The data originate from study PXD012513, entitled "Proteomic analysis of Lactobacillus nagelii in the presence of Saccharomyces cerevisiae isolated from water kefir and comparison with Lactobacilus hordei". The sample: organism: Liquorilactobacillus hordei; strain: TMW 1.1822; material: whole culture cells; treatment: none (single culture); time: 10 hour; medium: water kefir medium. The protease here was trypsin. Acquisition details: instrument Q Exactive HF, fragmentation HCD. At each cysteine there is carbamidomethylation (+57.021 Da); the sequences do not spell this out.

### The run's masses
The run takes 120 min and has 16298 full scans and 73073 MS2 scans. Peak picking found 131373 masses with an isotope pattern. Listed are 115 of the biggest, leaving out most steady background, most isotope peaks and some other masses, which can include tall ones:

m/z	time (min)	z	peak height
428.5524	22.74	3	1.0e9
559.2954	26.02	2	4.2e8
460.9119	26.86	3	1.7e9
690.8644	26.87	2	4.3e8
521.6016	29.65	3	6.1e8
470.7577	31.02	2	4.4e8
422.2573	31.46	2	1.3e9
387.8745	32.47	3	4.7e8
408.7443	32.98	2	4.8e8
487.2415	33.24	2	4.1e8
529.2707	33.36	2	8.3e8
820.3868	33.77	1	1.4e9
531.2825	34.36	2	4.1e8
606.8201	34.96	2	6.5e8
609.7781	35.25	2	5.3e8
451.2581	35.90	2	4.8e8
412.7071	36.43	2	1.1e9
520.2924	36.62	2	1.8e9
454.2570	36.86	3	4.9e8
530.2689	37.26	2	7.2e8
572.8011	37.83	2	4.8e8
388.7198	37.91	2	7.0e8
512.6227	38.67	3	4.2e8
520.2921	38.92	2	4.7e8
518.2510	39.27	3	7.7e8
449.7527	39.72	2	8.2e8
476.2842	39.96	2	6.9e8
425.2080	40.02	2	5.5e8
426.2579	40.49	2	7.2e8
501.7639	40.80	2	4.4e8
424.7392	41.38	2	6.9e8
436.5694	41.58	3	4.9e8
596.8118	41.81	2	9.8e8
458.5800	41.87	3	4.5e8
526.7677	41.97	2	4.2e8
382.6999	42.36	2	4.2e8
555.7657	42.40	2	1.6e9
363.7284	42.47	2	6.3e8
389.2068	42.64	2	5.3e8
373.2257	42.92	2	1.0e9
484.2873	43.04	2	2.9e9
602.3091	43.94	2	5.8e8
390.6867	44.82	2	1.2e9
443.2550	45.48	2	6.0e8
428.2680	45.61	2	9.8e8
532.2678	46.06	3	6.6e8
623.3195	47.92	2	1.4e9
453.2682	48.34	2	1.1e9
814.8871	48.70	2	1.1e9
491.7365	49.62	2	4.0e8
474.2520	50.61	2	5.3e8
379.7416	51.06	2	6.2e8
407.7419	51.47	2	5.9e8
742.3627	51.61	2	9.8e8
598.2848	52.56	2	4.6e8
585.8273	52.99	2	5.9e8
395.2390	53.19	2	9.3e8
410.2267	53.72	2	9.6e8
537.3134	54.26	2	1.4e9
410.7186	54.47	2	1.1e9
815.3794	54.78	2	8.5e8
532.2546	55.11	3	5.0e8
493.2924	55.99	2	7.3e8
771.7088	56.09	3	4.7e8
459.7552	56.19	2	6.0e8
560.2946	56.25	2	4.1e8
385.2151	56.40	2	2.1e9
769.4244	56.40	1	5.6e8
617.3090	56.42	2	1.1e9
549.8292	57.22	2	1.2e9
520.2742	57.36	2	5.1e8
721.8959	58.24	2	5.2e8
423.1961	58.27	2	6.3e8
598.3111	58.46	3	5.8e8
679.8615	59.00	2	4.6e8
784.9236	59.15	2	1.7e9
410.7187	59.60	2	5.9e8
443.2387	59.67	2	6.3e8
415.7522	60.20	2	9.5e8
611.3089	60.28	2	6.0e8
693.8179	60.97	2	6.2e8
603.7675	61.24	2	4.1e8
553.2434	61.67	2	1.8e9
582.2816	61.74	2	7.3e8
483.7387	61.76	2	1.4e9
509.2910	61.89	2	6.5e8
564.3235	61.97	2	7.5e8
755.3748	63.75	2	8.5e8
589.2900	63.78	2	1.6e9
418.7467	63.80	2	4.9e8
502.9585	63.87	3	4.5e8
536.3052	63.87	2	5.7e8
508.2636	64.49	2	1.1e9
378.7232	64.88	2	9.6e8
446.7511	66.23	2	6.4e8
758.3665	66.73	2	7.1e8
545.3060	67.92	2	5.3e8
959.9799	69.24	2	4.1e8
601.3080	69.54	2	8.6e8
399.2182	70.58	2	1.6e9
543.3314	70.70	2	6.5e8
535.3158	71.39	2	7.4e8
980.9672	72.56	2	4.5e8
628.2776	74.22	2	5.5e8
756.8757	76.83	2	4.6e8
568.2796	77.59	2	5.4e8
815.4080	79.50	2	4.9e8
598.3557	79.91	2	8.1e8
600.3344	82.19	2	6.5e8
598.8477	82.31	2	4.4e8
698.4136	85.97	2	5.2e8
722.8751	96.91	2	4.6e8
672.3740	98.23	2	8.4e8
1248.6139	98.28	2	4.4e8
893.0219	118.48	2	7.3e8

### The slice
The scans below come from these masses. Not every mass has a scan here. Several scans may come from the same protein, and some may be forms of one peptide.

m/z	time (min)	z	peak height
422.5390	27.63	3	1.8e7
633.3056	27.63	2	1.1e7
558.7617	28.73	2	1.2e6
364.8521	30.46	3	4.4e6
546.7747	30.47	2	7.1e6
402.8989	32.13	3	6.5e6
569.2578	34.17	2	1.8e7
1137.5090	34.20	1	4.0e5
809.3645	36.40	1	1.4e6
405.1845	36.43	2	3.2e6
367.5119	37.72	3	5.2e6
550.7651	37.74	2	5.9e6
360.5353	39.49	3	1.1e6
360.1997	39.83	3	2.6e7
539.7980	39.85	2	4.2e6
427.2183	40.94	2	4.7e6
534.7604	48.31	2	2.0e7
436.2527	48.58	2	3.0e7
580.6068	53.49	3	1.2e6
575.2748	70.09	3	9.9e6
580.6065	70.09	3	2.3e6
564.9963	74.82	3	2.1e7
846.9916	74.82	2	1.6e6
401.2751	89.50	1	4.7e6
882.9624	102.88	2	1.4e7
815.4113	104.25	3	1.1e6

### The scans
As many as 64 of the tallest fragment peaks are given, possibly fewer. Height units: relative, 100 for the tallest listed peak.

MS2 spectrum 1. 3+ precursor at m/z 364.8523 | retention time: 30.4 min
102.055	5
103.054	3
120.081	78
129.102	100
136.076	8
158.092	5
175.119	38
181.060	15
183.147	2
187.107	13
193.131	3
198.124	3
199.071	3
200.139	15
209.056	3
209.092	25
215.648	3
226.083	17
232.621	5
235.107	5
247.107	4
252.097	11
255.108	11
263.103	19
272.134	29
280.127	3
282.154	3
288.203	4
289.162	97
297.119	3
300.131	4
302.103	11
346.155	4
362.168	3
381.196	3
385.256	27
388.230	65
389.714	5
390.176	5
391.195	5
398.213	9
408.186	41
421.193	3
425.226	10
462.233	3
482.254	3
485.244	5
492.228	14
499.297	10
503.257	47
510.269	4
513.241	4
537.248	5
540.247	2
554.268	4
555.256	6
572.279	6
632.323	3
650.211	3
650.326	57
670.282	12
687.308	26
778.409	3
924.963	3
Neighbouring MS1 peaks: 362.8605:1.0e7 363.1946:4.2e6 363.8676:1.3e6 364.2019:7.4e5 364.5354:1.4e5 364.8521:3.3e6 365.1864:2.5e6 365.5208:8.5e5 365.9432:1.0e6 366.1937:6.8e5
Leading candidate: ENAKFDVNR
Confidence in the match: 99%
Peak identities: 175.12 = y1; 289.16 = y2; 388.23 = y3; 503.26 = y4; 650.33 = y5; 389.71 = y6^2; 482.25 = y8^2; 158.09 = y1-NH3; 272.13 = y2-NH3; 485.24 = y4-H2O; 226.08 = b2-H2O; 297.12 = b3-H2O; 572.28 = b5-H2O; 687.31 = b6-H2O; 102.06 = a1; 200.14 = int. AK; 235.11 = int. FD-CO; 263.10 = int. FD; 362.17 = int. FDV; 391.20 = int. KFD; 462.23 = int. AKFD; 120.08 = imm F

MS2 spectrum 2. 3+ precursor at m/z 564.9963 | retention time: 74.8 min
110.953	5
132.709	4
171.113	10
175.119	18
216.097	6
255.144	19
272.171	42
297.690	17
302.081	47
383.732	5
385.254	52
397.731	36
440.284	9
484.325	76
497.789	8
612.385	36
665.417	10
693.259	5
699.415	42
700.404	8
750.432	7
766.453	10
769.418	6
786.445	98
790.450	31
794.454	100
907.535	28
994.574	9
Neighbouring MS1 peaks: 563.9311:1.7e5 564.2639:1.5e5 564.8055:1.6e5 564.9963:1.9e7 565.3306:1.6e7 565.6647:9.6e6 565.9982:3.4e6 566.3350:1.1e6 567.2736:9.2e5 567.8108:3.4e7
Leading candidate: LGIRPQEISSQVLPR
Confidence in the match: 99%
Peak identities: 175.12 = y1; 272.17 = y2; 385.25 = y3; 484.33 = y4; 612.39 = y5; 699.42 = y6; 786.45 = y7; 790.45 = y14^2; 171.11 = b2; 665.42 = b6; 794.45 = b7; 397.73 = b7^2; 907.54 = b8; 994.57 = b9; 497.79 = b9^2; 255.14 = y2-NH3; 769.42 = y7-NH3; 766.45 = a7; 216.10 = int. SQ

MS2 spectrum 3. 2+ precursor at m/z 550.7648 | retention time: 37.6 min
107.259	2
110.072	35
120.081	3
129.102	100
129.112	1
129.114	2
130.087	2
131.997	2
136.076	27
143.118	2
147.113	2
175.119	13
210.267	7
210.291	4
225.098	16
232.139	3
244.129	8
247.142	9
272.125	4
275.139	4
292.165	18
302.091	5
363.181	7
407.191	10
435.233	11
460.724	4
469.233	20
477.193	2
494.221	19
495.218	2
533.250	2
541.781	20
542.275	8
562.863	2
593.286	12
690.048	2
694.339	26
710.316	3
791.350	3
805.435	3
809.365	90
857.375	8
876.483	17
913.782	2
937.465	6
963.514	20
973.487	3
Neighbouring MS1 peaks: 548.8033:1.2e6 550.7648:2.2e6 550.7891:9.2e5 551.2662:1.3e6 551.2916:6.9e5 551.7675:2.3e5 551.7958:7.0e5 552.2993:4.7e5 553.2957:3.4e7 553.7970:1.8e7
Leading candidate: YKDTVMMGR
Confidence in the match: 99%
Peak identities: 175.12 = y1; 232.14 = y2; 363.18 = y3; 494.22 = y4; 593.29 = y5; 694.34 = y6; 809.37 = y7; 937.47 = y8; 469.23 = y8^2; 292.17 = b2; 407.19 = b3; 477.19 = y4-NH3; 791.35 = y7-H2O; 460.72 = y8-NH3^2; 275.14 = b2-NH3; 244.13 = int. KD; 129.11 = imm R; 136.08 = imm Y

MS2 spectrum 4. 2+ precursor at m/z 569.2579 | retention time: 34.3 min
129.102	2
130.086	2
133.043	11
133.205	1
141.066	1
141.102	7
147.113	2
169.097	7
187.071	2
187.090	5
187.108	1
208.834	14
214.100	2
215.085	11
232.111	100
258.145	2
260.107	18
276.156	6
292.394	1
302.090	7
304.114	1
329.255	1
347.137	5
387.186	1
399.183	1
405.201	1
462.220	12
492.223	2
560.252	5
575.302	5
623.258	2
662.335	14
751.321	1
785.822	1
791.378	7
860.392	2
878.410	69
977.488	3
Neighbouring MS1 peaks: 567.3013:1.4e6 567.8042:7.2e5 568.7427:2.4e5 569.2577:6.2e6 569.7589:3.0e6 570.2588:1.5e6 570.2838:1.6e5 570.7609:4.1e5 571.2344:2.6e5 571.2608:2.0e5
Leading candidate: CVSESLGEEK
Confidence in the match: 99%
Peak identities: 147.11 = y1; 276.16 = y2; 405.20 = y3; 462.22 = y4; 575.30 = y5; 662.34 = y6; 791.38 = y7; 878.41 = y8; 977.49 = y9; 260.11 = b2; 347.14 = b3; 129.10 = y1-H2O; 130.09 = y1-NH3; 258.15 = y2-H2O; 387.19 = y3-H2O; 860.39 = y8-H2O; 133.04 = a1; 232.11 = a2; 560.25 = prec-H2O^2; 169.10 = int. VS-H2O; 187.07 = int. GE; 187.11 = int. VS; 304.11 = int. SES

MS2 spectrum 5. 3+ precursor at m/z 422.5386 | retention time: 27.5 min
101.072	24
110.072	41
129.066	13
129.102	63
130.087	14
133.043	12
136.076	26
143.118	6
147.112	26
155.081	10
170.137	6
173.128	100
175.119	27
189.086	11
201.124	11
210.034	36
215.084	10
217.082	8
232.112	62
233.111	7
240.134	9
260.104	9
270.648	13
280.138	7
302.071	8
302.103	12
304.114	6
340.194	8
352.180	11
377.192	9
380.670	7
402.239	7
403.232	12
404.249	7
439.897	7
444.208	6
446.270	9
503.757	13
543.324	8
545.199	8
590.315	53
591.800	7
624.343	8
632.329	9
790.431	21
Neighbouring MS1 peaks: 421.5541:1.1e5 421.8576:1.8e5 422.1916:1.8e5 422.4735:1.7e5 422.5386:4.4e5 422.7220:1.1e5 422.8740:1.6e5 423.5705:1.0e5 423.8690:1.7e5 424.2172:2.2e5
Compared with scan 4, this peptide measures about 128.09 Da heavier. Recurring here: that scan's b2 and y1. Shifted by that mass: scan 4's y2 to 404.25 (y3 here), y4 to 590.32 (y5 here), y6 to 790.43 (y7 here).
Leading candidate: CVSESLGEEKK
Confidence in the match: 98%
Peak identities: 147.11 = y1; 404.25 = y3; 590.32 = y5; 790.43 = y7; 503.76 = y9^2; 260.10 = b2; 129.10 = y1-H2O; 130.09 = y1-NH3; 545.20 = b5-H2O; 133.04 = a1; 232.11 = a2; 304.11 = int. SES; 444.21 = int. GEEK

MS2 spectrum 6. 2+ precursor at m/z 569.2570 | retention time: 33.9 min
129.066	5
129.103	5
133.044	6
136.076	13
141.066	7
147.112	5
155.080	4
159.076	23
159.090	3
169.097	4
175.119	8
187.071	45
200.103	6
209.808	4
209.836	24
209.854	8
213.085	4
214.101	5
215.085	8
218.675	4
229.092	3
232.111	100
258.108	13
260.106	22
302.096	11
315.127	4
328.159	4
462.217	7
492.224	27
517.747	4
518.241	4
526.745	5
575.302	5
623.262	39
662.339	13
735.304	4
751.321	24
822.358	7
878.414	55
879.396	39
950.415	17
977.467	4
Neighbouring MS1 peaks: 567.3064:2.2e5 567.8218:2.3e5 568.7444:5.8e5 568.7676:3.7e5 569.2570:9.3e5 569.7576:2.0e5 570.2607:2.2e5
The same precursor as scan 4 and at about the same time. The peaks in common include scan 4's b2, y1, y4, y5, y6, y8 and y9.
Leading candidate: CVSESLGEEK
Confidence in the match: 99%
Peak identities: 147.11 = y1; 462.22 = y4; 575.30 = y5; 662.34 = y6; 878.41 = y8; 977.47 = y9; 260.11 = b2; 129.10 = y1-H2O; 133.04 = a1; 232.11 = a2
Probable co-eluting peptide: GEAGAQMGMER, charge 2, m/z 568.74; its peaks: 175.12 = y1; 187.07 = b2; 258.11 = b3; 315.13 = b4; 492.22 = y4; 623.26 = y5; 751.32 = y6; 822.36 = y7; 950.42 = y9

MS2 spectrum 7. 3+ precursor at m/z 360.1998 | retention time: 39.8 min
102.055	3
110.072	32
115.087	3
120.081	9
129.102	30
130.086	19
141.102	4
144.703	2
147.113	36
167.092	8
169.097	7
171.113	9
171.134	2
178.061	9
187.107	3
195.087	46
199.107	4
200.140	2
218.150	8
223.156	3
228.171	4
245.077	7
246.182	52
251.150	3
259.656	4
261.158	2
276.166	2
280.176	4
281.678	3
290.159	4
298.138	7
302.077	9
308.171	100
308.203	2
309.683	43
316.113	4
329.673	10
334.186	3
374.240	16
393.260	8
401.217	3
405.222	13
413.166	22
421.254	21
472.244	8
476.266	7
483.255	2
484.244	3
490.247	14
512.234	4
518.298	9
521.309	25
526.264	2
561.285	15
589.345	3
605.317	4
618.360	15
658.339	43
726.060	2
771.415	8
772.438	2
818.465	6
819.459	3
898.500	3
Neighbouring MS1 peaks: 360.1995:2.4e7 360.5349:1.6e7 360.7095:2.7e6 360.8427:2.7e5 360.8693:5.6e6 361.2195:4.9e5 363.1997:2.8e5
Leading candidate: LGHIPAEDVK
Confidence in the match: 99%
Peak identities: 147.11 = y1; 246.18 = y2; 490.25 = y4; 561.29 = y5; 658.34 = y6; 329.67 = y6^2; 771.42 = y7; 483.26 = y9^2; 171.11 = b2; 308.17 = b3; 421.25 = b4; 259.66 = b5^2; 589.35 = b6; 129.10 = y1-H2O; 130.09 = y1-NH3; 228.17 = y2-H2O; 472.24 = y4-H2O; 290.16 = b3-H2O; 280.18 = a3; 393.26 = a4; 141.10 = int. PA-CO; 167.09 = int. GH-CO; 169.10 = int. PA; 195.09 = int. GH; 223.16 = int. HI-CO; 245.08 = int. ED; 251.15 = int. HI; 298.14 = int. PAE; 316.11 = int. AED; 405.22 = int. GHIP; 413.17 = int. PAED; 512.23 = int. PAEDV; 102.06 = imm E; 110.07 = imm H

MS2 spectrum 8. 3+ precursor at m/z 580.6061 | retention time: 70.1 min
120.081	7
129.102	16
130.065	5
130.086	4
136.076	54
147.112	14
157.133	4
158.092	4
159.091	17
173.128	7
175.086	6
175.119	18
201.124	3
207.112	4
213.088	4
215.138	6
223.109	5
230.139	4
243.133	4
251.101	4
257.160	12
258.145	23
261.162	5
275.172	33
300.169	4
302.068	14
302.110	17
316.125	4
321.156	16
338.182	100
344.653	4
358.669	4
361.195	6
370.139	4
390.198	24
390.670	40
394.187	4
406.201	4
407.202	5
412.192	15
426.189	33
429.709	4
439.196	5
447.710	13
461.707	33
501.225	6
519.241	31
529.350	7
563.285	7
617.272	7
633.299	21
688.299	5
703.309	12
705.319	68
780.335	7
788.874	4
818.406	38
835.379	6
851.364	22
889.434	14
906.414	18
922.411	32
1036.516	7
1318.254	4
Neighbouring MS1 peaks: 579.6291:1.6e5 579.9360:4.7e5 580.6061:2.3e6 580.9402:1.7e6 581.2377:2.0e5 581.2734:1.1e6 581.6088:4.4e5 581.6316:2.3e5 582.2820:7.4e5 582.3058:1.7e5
Leading candidate: YSRPEM[Oxidation]AAIWEDQK
Confidence in the match: 99%
Peak identities: 147.11 = y1; 275.17 = y2; 390.20 = y3; 519.24 = y4; 705.32 = y5; 818.41 = y6; 889.43 = y7; 788.87 = y13^2; 251.10 = b2; 407.20 = b3; 633.30 = b5; 780.34 = b6; 390.67 = b6^2; 851.36 = b7; 426.19 = b7^2; 922.41 = b8; 461.71 = b8^2; 129.10 = y1-H2O; 130.09 = y1-NH3; 257.16 = y2-H2O; 258.15 = y2-NH3; 501.23 = y4-H2O; 688.30 = y5-NH3; 344.65 = y5-NH3^2; 223.11 = a2; 300.17 = int. IW; 136.08 = imm Y; 159.09 = imm W

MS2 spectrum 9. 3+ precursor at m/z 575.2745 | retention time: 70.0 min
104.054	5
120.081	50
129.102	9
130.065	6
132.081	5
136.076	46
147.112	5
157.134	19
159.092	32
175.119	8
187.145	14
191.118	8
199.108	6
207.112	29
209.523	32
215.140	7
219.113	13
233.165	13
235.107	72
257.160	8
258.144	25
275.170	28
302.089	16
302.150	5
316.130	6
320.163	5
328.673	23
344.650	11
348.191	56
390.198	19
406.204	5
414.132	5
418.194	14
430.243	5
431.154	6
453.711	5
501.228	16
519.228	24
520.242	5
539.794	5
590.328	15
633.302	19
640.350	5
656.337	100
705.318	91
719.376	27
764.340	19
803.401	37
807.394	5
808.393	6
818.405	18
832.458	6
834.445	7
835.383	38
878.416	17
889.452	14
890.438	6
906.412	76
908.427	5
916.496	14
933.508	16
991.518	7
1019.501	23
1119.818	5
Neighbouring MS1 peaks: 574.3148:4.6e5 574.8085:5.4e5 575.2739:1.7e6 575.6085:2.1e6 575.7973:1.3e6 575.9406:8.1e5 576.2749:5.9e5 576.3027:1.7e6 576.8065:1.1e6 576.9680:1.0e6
Compared with scan 8, the neutral mass is about 15.99 Da lighter. Recurring here: scan 8's b5, y1, y2, y3, y5, y6 and y7. Shifted by that mass, divided by the ion's charge: that scan's b6 to 764.34, b7 to 835.38, b7^2 to 418.19, b8 to 906.41, b8^2 to 453.71.
Leading candidate: YSRPEMAAIWEDQK
Confidence in the match: 99%
Peak identities: 147.11 = y1; 275.17 = y2; 390.20 = y3; 705.32 = y5; 818.41 = y6; 889.45 = y7; 633.30 = b5; 764.34 = b6; 835.38 = b7; 418.19 = b7^2; 906.41 = b8; 453.71 = b8^2; 1019.50 = b9; 129.10 = y1-H2O; 257.16 = y2-H2O; 258.14 = y2-NH3; 501.23 = y4-H2O; 344.65 = y5-NH3^2; 878.42 = a8; 316.13 = int. WE; 431.15 = int. WED; 104.05 = imm M; 136.08 = imm Y; 159.09 = imm W

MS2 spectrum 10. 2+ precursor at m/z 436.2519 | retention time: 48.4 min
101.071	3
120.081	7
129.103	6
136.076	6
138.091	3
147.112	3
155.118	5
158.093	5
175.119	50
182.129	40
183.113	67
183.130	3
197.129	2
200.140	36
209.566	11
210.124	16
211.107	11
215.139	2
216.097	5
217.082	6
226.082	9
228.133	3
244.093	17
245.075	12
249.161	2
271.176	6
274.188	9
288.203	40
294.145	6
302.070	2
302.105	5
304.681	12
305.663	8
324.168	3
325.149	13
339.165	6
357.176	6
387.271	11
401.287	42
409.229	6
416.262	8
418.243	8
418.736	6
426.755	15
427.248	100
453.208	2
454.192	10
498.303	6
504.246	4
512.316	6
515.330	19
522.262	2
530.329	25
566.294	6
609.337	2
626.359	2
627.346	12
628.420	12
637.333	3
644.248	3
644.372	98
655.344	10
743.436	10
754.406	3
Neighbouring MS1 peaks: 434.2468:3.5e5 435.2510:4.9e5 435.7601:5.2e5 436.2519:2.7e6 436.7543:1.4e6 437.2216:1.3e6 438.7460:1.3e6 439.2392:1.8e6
Leading candidate: QVNELLR
Confidence in the match: 65%
Also possible: QVNEILR (35%)
Peak identities (top candidate): 175.12 = y1; 288.20 = y2; 401.29 = y3; 530.33 = y4; 644.37 = y5; 743.44 = y6; 228.13 = b2; 158.09 = y1-NH3; 271.18 = y2-NH3; 512.32 = y4-H2O; 626.36 = y5-H2O; 627.35 = y5-NH3; 210.12 = b2-H2O; 211.11 = b2-NH3; 324.17 = b3-H2O; 325.15 = b3-NH3; 453.21 = b4-H2O; 454.19 = b4-NH3; 566.29 = b5-H2O; 101.07 = a1; 200.14 = a2; 427.25 = prec-H2O^2; 216.10 = int. NE-CO; 226.08 = int. NE-H2O; 244.09 = int. NE; 339.17 = int. NEL-H2O; 357.18 = int. NEL

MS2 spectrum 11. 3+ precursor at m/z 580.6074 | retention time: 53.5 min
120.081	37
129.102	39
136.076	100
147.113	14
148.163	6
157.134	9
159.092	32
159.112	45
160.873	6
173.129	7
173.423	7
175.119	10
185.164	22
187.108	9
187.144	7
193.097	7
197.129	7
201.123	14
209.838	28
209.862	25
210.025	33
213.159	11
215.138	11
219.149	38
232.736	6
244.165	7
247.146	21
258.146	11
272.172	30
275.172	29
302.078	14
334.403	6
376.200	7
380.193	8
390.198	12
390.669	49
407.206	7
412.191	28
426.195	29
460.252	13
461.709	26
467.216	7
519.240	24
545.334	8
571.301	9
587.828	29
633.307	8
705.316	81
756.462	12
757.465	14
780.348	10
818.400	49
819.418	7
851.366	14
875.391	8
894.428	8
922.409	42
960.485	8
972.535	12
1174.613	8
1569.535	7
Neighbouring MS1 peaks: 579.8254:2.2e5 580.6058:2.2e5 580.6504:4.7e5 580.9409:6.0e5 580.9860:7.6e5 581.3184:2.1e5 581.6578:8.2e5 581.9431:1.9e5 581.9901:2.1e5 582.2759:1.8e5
Same precursor as scan 8, but 17 min earlier. The peaks in common include scan 8's b8, b8^2, y1, y2, y3, y4, y5 and y6.
Leading candidate: YSRPEM[Oxidation]AAIWEDQK
Confidence in the match: 99%
Peak identities: 147.11 = y1; 275.17 = y2; 390.20 = y3; 519.24 = y4; 705.32 = y5; 818.40 = y6; 960.49 = y8; 407.21 = b3; 633.31 = b5; 780.35 = b6; 390.67 = b6^2; 851.37 = b7; 426.20 = b7^2; 922.41 = b8; 461.71 = b8^2; 129.10 = y1-H2O; 258.15 = y2-NH3; 136.08 = imm Y; 159.09 = imm W

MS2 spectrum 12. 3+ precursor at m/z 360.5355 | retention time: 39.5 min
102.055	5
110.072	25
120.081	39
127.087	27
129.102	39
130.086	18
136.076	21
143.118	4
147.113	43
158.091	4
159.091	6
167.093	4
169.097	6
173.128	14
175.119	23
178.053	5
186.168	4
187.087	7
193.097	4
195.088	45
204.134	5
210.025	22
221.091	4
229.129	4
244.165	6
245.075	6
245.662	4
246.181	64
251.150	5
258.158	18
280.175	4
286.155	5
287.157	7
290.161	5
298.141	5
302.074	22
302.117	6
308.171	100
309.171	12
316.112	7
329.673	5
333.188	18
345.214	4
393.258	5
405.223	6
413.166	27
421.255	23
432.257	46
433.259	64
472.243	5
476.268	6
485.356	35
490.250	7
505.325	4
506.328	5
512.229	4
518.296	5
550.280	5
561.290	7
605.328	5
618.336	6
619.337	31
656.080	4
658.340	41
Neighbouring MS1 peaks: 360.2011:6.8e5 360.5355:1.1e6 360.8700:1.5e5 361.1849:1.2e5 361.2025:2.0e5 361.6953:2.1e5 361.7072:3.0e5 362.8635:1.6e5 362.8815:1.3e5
Leading candidate: LGHIPAEDVK with an M+1 precursor
Confidence in the match: 99%
Peak identities: 147.11 = y1; 246.18 = y2; 490.25 = y4; 561.29 = y5; 658.34 = y6; 329.67 = y6^2; 308.17 = b3; 421.26 = b4; 129.10 = y1-H2O; 130.09 = y1-NH3; 472.24 = y4-H2O; 290.16 = b3-H2O; 143.12 = a2; 280.18 = a3; 393.26 = a4; 298.14 = int. PAE; 316.11 = int. AED; 405.22 = int. GHIP; 413.17 = int. PAED; 102.06 = imm E; 110.07 = imm H

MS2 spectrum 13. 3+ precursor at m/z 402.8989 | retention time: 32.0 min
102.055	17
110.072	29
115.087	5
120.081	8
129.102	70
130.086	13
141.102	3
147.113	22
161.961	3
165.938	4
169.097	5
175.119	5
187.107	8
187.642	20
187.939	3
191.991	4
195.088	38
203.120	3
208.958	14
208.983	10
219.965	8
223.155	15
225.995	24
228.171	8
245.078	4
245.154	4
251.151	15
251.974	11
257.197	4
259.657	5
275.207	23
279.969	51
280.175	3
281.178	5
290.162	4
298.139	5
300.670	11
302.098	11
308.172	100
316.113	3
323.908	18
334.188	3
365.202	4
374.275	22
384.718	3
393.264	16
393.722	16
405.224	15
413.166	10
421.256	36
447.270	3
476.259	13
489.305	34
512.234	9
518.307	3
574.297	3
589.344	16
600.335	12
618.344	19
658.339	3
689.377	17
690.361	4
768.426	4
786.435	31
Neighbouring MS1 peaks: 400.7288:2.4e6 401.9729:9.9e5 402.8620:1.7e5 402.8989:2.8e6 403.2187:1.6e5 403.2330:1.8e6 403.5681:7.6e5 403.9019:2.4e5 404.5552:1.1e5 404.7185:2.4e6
Compared with scan 7, the neutral mass is about 128.10 Da heavier. Shared peaks include that scan's b3, b4, b5^2, b6 and y1. Shifted by that mass, divided by the ion's charge: that scan's y2 to 374.28 (y3 here), y4 to 618.34 (y5 here), y5 to 689.38 (y6 here), y6 to 786.44 (y7 here), y6^2 to 393.72 (y7^2 here).
Leading candidate: LGHIPAEDVKK
Confidence in the match: 99%
Peak identities: 147.11 = y1; 275.21 = y2; 374.28 = y3; 187.64 = y3^2; 489.31 = y4; 245.15 = y4^2; 618.34 = y5; 689.38 = y6; 786.44 = y7; 393.72 = y7^2; 365.20 = y10^3; 308.17 = b3; 421.26 = b4; 518.31 = b5; 259.66 = b5^2; 589.34 = b6; 129.10 = y1-H2O; 130.09 = y1-NH3; 257.20 = y2-H2O; 600.34 = y5-H2O; 300.67 = y5-H2O^2; 768.43 = y7-H2O; 384.72 = y7-H2O^2; 290.16 = b3-H2O; 280.18 = a3; 393.26 = a4; 141.10 = int. PA-CO; 169.10 = int. PA; 195.09 = int. GH; 223.16 = int. HI-CO; 228.17 = int. VK; 245.08 = int. ED; 251.15 = int. HI; 298.14 = int. PAE; 316.11 = int. AED; 405.22 = int. GHIP; 413.17 = int. PAED; 512.23 = int. PAEDV; 102.06 = imm E; 110.07 = imm H

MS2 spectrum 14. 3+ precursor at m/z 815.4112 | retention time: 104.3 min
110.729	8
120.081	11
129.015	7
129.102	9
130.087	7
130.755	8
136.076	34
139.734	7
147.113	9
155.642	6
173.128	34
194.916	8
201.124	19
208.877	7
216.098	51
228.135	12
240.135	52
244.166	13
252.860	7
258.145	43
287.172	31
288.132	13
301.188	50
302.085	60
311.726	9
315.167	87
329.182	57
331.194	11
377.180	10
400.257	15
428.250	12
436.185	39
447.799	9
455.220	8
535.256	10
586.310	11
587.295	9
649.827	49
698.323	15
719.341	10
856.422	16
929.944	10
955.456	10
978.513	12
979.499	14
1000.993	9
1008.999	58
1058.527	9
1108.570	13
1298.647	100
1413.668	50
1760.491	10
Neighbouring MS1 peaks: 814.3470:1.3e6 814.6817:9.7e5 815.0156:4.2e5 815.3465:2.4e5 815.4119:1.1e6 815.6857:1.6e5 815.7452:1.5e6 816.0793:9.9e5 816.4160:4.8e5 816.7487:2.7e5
Leading candidate: ISGAVGTFANIDPFVEKYVCEK
Confidence in the match: 99%
Peak identities: 147.11 = y1; 436.19 = y3; 535.26 = y4; 698.32 = y5; 955.46 = y7; 1298.65 = y10; 649.83 = y10^2; 1413.67 = y11; 856.42 = y14^2; 1009.00 = y17^2; 1058.53 = y18^2; 201.12 = b2; 258.15 = b3; 329.18 = b4; 428.25 = b5; 129.10 = y1-H2O; 130.09 = y1-NH3; 240.14 = b3-H2O; 173.13 = a2; 301.19 = a4; 400.26 = a5; 216.10 = int. SGA; 228.14 = int. NI; 315.17 = int. SGAV; 377.18 = int. GTFA; 120.08 = imm F; 136.08 = imm Y

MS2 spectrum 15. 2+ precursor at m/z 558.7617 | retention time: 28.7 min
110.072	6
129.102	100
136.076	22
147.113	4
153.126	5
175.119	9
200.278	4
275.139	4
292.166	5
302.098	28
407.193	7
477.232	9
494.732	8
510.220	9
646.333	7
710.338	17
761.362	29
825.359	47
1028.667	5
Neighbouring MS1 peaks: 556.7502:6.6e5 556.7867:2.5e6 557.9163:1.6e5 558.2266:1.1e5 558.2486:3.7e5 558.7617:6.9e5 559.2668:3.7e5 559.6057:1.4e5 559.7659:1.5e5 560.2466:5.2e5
Compared with scan 3, this peptide measures about 15.99 Da heavier. Recurring here: scan 3's b2, b3 and y1. Shifted by that mass, divided by the ion's charge: scan 3's y4 to 510.22, y6 to 710.34, y7 to 825.36, y8^2 to 477.23.
Leading candidate: YKDTVMM[Oxidation]GR
Confidence in the match: 50%
Also possible: YKDTVM[Oxidation]MGR (50%)
Peak identities (top candidate): 175.12 = y1; 510.22 = y4; 710.34 = y6; 825.36 = y7; 477.23 = y8^2; 292.17 = b2; 407.19 = b3; 646.33 = y6-CH4SO; 761.36 = y7-CH4SO; 275.14 = b2-NH3; 136.08 = imm Y

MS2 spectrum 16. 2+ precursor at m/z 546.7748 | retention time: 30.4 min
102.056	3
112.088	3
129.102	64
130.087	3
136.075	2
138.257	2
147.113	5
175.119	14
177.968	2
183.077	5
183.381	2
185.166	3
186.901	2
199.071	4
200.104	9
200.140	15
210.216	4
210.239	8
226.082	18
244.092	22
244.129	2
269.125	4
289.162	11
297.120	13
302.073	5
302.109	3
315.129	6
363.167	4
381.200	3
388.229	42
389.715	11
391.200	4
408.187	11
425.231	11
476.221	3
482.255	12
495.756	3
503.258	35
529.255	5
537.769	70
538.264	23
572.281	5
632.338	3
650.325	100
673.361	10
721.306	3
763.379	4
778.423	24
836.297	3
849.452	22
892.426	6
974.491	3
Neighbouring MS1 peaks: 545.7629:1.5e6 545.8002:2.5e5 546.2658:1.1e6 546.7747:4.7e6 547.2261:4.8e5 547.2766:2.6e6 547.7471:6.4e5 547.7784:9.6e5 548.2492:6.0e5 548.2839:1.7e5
The same neutral mass as scan 1, in a different charge state and at about the same time. Shared peaks include that scan's y1, y2, y3, y4, y5, y6^2 and y8^2.
Leading candidate: ENAKFDVNR
Confidence in the match: 99%
Peak identities: 175.12 = y1; 289.16 = y2; 388.23 = y3; 503.26 = y4; 650.33 = y5; 778.42 = y6; 389.72 = y6^2; 849.45 = y7; 425.23 = y7^2; 482.26 = y8^2; 244.09 = b2; 315.13 = b3; 381.20 = y6-NH3^2; 226.08 = b2-H2O; 297.12 = b3-H2O; 572.28 = b5-H2O; 102.06 = a1; 537.77 = prec-H2O^2; 538.26 = prec-NH3^2; 200.14 = int. AK; 391.20 = int. KFD; 112.09 = imm R-NH3

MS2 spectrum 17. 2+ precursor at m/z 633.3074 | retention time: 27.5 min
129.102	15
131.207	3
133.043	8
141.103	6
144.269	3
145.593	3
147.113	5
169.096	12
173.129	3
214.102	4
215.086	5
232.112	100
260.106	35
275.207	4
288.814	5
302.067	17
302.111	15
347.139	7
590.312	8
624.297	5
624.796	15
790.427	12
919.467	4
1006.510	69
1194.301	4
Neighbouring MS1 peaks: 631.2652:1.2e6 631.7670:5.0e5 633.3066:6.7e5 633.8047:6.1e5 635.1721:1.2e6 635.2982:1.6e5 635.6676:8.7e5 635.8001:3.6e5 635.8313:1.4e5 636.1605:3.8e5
The same neutral mass as scan 5, in a different charge state and at about the same time. Recurring here: scan 5's b2, y1, y5 and y7.
Leading candidate: CVSESLGEEKK
Confidence in the match: 99%
Peak identities: 147.11 = y1; 275.21 = y2; 590.31 = y5; 790.43 = y7; 919.47 = y8; 1006.51 = y9; 260.11 = b2; 347.14 = b3; 129.10 = y1-H2O; 133.04 = a1; 232.11 = a2; 624.30 = prec-H2O^2; 624.80 = prec-NH3^2

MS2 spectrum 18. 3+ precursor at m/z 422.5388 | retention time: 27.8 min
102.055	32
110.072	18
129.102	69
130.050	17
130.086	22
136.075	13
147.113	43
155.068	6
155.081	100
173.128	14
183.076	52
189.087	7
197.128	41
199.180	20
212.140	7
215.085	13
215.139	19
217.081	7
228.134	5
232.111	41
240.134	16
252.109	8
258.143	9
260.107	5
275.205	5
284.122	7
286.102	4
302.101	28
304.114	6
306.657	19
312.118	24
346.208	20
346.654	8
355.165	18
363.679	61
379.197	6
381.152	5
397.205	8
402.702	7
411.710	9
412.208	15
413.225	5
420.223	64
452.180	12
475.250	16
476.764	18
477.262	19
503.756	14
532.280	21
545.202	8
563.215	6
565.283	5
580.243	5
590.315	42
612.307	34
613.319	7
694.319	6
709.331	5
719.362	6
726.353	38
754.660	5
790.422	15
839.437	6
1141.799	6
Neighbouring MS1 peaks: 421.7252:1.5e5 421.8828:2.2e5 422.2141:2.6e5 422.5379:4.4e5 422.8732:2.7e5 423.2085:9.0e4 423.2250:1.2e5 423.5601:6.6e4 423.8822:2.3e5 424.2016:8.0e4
Same precursor as scan 5 and at about the same time. Shared peaks include that scan's b2, y1, y5, y7 and y9^2.
Leading candidate: CVSESLGEEKK
Confidence in the match: 99%
Peak identities: 147.11 = y1; 275.21 = y2; 590.32 = y5; 790.42 = y7; 503.76 = y9^2; 260.11 = b2; 563.22 = b5; 129.10 = y1-H2O; 130.09 = y1-NH3; 258.14 = y4-H2O^2; 545.20 = b5-H2O; 232.11 = a2; 102.06 = imm E

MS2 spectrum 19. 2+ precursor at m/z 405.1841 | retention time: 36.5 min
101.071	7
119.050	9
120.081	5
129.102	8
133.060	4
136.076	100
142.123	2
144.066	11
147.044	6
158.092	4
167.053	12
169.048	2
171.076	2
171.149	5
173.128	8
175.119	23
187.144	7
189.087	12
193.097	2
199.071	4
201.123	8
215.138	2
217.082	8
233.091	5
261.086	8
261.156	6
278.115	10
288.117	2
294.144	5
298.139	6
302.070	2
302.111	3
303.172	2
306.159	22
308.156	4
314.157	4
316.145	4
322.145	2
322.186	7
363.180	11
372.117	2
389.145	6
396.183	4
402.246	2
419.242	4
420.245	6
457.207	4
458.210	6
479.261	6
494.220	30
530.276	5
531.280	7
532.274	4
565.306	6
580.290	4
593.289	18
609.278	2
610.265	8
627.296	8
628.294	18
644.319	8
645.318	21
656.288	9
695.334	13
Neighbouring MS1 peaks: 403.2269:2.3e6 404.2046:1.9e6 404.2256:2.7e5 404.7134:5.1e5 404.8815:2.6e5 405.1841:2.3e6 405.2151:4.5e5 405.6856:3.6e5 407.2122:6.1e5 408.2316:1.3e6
Relative to scan 3, this peptide measures about 291.16 Da lighter. Shared peaks include scan 3's y1, y3, y4 and y5.
Leading candidate: DTVMMGR
Confidence in the match: 98%
Peak identities: 175.12 = y1; 363.18 = y3; 494.22 = y4; 593.29 = y5; 217.08 = b2; 316.15 = b3; 158.09 = y1-NH3; 199.07 = b2-H2O; 298.14 = b3-H2O; 189.09 = a2; 396.18 = prec-H2O^2

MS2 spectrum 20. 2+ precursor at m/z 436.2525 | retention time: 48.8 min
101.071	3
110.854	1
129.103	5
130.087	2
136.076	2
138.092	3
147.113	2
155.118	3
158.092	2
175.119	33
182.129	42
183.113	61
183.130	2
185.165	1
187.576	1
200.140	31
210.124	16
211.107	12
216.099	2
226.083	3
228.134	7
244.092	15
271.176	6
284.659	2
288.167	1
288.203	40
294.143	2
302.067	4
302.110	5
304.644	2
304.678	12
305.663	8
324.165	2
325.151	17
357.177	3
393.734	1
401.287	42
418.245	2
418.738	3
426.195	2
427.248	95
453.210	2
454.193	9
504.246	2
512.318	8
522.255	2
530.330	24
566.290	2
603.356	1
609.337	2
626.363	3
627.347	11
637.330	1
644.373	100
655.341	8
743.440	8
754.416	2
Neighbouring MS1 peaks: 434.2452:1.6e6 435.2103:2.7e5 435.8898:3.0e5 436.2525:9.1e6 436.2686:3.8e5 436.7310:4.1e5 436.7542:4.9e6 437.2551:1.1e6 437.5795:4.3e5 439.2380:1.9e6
Leading candidate: QVNELLR
Confidence in the match: 65%
Also possible: QVNEILR (35%)
Peak identities (top candidate): 175.12 = y1; 288.20 = y2; 401.29 = y3; 530.33 = y4; 644.37 = y5; 743.44 = y6; 228.13 = b2; 158.09 = y1-NH3; 271.18 = y2-NH3; 512.32 = y4-H2O; 626.36 = y5-H2O; 627.35 = y5-NH3; 210.12 = b2-H2O; 211.11 = b2-NH3; 324.17 = b3-H2O; 325.15 = b3-NH3; 453.21 = b4-H2O; 454.19 = b4-NH3; 566.29 = b5-H2O; 101.07 = a1; 200.14 = a2; 427.25 = prec-H2O^2; 216.10 = int. NE-CO; 226.08 = int. NE-H2O; 244.09 = int. NE; 357.18 = int. NEL

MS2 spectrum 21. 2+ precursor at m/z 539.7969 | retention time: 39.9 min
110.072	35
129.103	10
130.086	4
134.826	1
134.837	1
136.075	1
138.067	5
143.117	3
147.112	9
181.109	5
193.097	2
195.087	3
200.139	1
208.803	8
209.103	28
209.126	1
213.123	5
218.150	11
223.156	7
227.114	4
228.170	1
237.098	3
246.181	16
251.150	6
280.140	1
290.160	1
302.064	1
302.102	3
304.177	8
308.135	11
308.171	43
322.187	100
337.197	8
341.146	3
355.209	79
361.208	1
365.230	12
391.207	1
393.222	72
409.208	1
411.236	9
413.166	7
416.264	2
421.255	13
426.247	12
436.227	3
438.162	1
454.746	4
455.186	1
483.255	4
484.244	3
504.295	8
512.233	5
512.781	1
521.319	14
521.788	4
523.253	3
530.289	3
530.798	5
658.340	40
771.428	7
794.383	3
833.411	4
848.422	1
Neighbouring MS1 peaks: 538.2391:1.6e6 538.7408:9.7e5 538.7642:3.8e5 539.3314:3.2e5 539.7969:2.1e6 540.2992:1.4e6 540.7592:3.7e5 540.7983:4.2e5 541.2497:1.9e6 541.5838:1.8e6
Same neutral mass as scan 7, at another charge and at about the same time. The peaks in common include scan 7's b3, b4, y1, y2, y6, y7 and y9^2.
Leading candidate: LGHIPAEDVK
Confidence in the match: 99%
Peak identities: 147.11 = y1; 246.18 = y2; 361.21 = y3; 658.34 = y6; 771.43 = y7; 454.75 = y8^2; 483.26 = y9^2; 308.17 = b3; 421.26 = b4; 833.41 = b8; 129.10 = y1-H2O; 130.09 = y1-NH3; 228.17 = y2-H2O; 290.16 = b3-H2O; 143.12 = a2; 530.80 = prec-H2O^2; 413.17 = int. PAED; 512.23 = int. PAEDV; 110.07 = imm H

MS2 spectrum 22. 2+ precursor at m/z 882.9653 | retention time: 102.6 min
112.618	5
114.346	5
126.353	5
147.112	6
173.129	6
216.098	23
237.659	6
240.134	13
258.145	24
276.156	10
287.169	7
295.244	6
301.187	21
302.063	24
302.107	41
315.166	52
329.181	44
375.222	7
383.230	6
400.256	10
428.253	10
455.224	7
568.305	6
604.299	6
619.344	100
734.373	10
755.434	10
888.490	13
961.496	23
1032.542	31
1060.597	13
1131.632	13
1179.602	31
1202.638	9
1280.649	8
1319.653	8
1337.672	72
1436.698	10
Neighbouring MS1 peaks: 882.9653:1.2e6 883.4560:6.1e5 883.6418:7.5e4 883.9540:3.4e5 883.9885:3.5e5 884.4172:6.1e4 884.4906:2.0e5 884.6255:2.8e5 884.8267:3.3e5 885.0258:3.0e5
Compared with scan 14, this peptide measures about 679.30 Da lighter. Shared peaks include that scan's b3, b4, b5 and y1. Moved by the same mass: that scan's y7 to 276.16 (y2 here), y10 to 619.34 (y5 here), y11 to 734.37 (y6 here).
Leading candidate: ISGAVGTFANIDPFVEK
Confidence in the match: 99%
Peak identities: 147.11 = y1; 276.16 = y2; 375.22 = y3; 619.34 = y5; 734.37 = y6; 961.50 = y8; 1032.54 = y9; 1179.60 = y10; 1280.65 = y11; 1337.67 = y12; 258.15 = b3; 329.18 = b4; 428.25 = b5; 1319.65 = y12-H2O; 240.13 = b3-H2O; 568.31 = b7-H2O; 173.13 = a2; 301.19 = a4; 400.26 = a5; 216.10 = int. SGA; 315.17 = int. SGAV

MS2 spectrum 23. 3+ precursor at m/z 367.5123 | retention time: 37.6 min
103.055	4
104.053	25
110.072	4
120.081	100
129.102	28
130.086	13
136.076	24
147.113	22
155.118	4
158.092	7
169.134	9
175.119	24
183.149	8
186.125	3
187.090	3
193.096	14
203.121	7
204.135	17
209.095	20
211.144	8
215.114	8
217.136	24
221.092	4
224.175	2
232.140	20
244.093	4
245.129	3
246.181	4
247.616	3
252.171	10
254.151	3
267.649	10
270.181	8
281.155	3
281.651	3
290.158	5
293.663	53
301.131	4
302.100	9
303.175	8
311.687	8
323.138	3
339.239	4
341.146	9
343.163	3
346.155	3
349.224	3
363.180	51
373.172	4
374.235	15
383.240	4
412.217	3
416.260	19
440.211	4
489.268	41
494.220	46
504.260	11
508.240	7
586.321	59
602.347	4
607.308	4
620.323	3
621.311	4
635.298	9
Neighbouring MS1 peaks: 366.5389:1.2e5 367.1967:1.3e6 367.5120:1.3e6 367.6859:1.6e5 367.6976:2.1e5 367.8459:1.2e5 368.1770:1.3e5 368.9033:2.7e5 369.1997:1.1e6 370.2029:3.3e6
The same neutral mass as scan 3, in a different charge state and at about the same time. Recurring here: that scan's y1, y2, y3 and y4.
Leading candidate: YKDTVMMGR
Confidence in the match: 99%
Peak identities: 175.12 = y1; 232.14 = y2; 363.18 = y3; 494.22 = y4; 247.62 = y4^2; 508.24 = b4; 607.31 = b5; 158.09 = y1-NH3; 215.11 = y2-NH3; 346.16 = y3-NH3; 104.05 = imm M; 136.08 = imm Y

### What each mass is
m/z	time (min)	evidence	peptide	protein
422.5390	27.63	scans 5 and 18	CVSESLGEEKK	Adenylosuccinate lyase (A0A3S6QMZ9)
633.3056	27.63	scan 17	CVSESLGEEKK	Adenylosuccinate lyase (A0A3S6QMZ9)
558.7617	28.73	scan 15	YKDTVMM[Oxidation]GR (site uncertain)	Adenylosuccinate lyase (A0A3S6QMZ9)
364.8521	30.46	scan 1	ENAKFDVNR	Adenylosuccinate lyase (A0A3S6QMZ9)
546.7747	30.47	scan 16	ENAKFDVNR	Adenylosuccinate lyase (A0A3S6QMZ9)
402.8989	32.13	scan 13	LGHIPAEDVKK	Adenylosuccinate lyase (A0A3S6QMZ9)
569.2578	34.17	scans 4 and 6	CVSESLGEEK	Adenylosuccinate lyase (A0A3S6QMZ9)
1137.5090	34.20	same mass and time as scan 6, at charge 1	CVSESLGEEK	Adenylosuccinate lyase (A0A3S6QMZ9)
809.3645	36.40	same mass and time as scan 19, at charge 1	DTVMMGR	Adenylosuccinate lyase (A0A3S6QMZ9)
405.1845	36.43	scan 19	DTVMMGR	Adenylosuccinate lyase (A0A3S6QMZ9)
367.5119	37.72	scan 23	YKDTVMMGR	Adenylosuccinate lyase (A0A3S6QMZ9)
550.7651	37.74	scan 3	YKDTVMMGR	Adenylosuccinate lyase (A0A3S6QMZ9)
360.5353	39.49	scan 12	LGHIPAEDVK with an M+1 precursor	Adenylosuccinate lyase (A0A3S6QMZ9)
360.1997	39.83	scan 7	LGHIPAEDVK	Adenylosuccinate lyase (A0A3S6QMZ9)
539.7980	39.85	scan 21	LGHIPAEDVK	Adenylosuccinate lyase (A0A3S6QMZ9)
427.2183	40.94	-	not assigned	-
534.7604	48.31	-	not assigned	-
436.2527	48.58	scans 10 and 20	QVNELLR (I or L uncertain)	Adenylosuccinate lyase (A0A3S6QMZ9)
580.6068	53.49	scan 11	YSRPEM[Oxidation]AAIWEDQK	Adenylosuccinate lyase (A0A3S6QMZ9)
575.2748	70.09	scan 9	YSRPEMAAIWEDQK	Adenylosuccinate lyase (A0A3S6QMZ9)
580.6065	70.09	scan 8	YSRPEM[Oxidation]AAIWEDQK	Adenylosuccinate lyase (A0A3S6QMZ9)
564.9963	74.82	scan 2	LGIRPQEISSQVLPR	Adenylosuccinate lyase (A0A3S6QMZ9)
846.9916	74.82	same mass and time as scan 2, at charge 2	LGIRPQEISSQVLPR	Adenylosuccinate lyase (A0A3S6QMZ9)
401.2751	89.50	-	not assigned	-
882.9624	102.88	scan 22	ISGAVGTFANIDPFVEK	Adenylosuccinate lyase (A0A3S6QMZ9)
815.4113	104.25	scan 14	ISGAVGTFANIDPFVEKYVCEK	Adenylosuccinate lyase (A0A3S6QMZ9)

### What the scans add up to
- Scans 1, 2, 3, 4, 5, 6, 7, 8, 9, 10, 11, 12, 13, 14, 15, 16, 17, 18, 19, 20, 21, 22 and 23: 12 peptides of Adenylosuccinate lyase (BSQ49_03460, A0A3S6QMZ9, Liquorilactobacillus hordei). These scans cover residues 5-18, 37-47, 50-58, 76-86, 108-114, 131-139 and 180-216 of its 431 residues.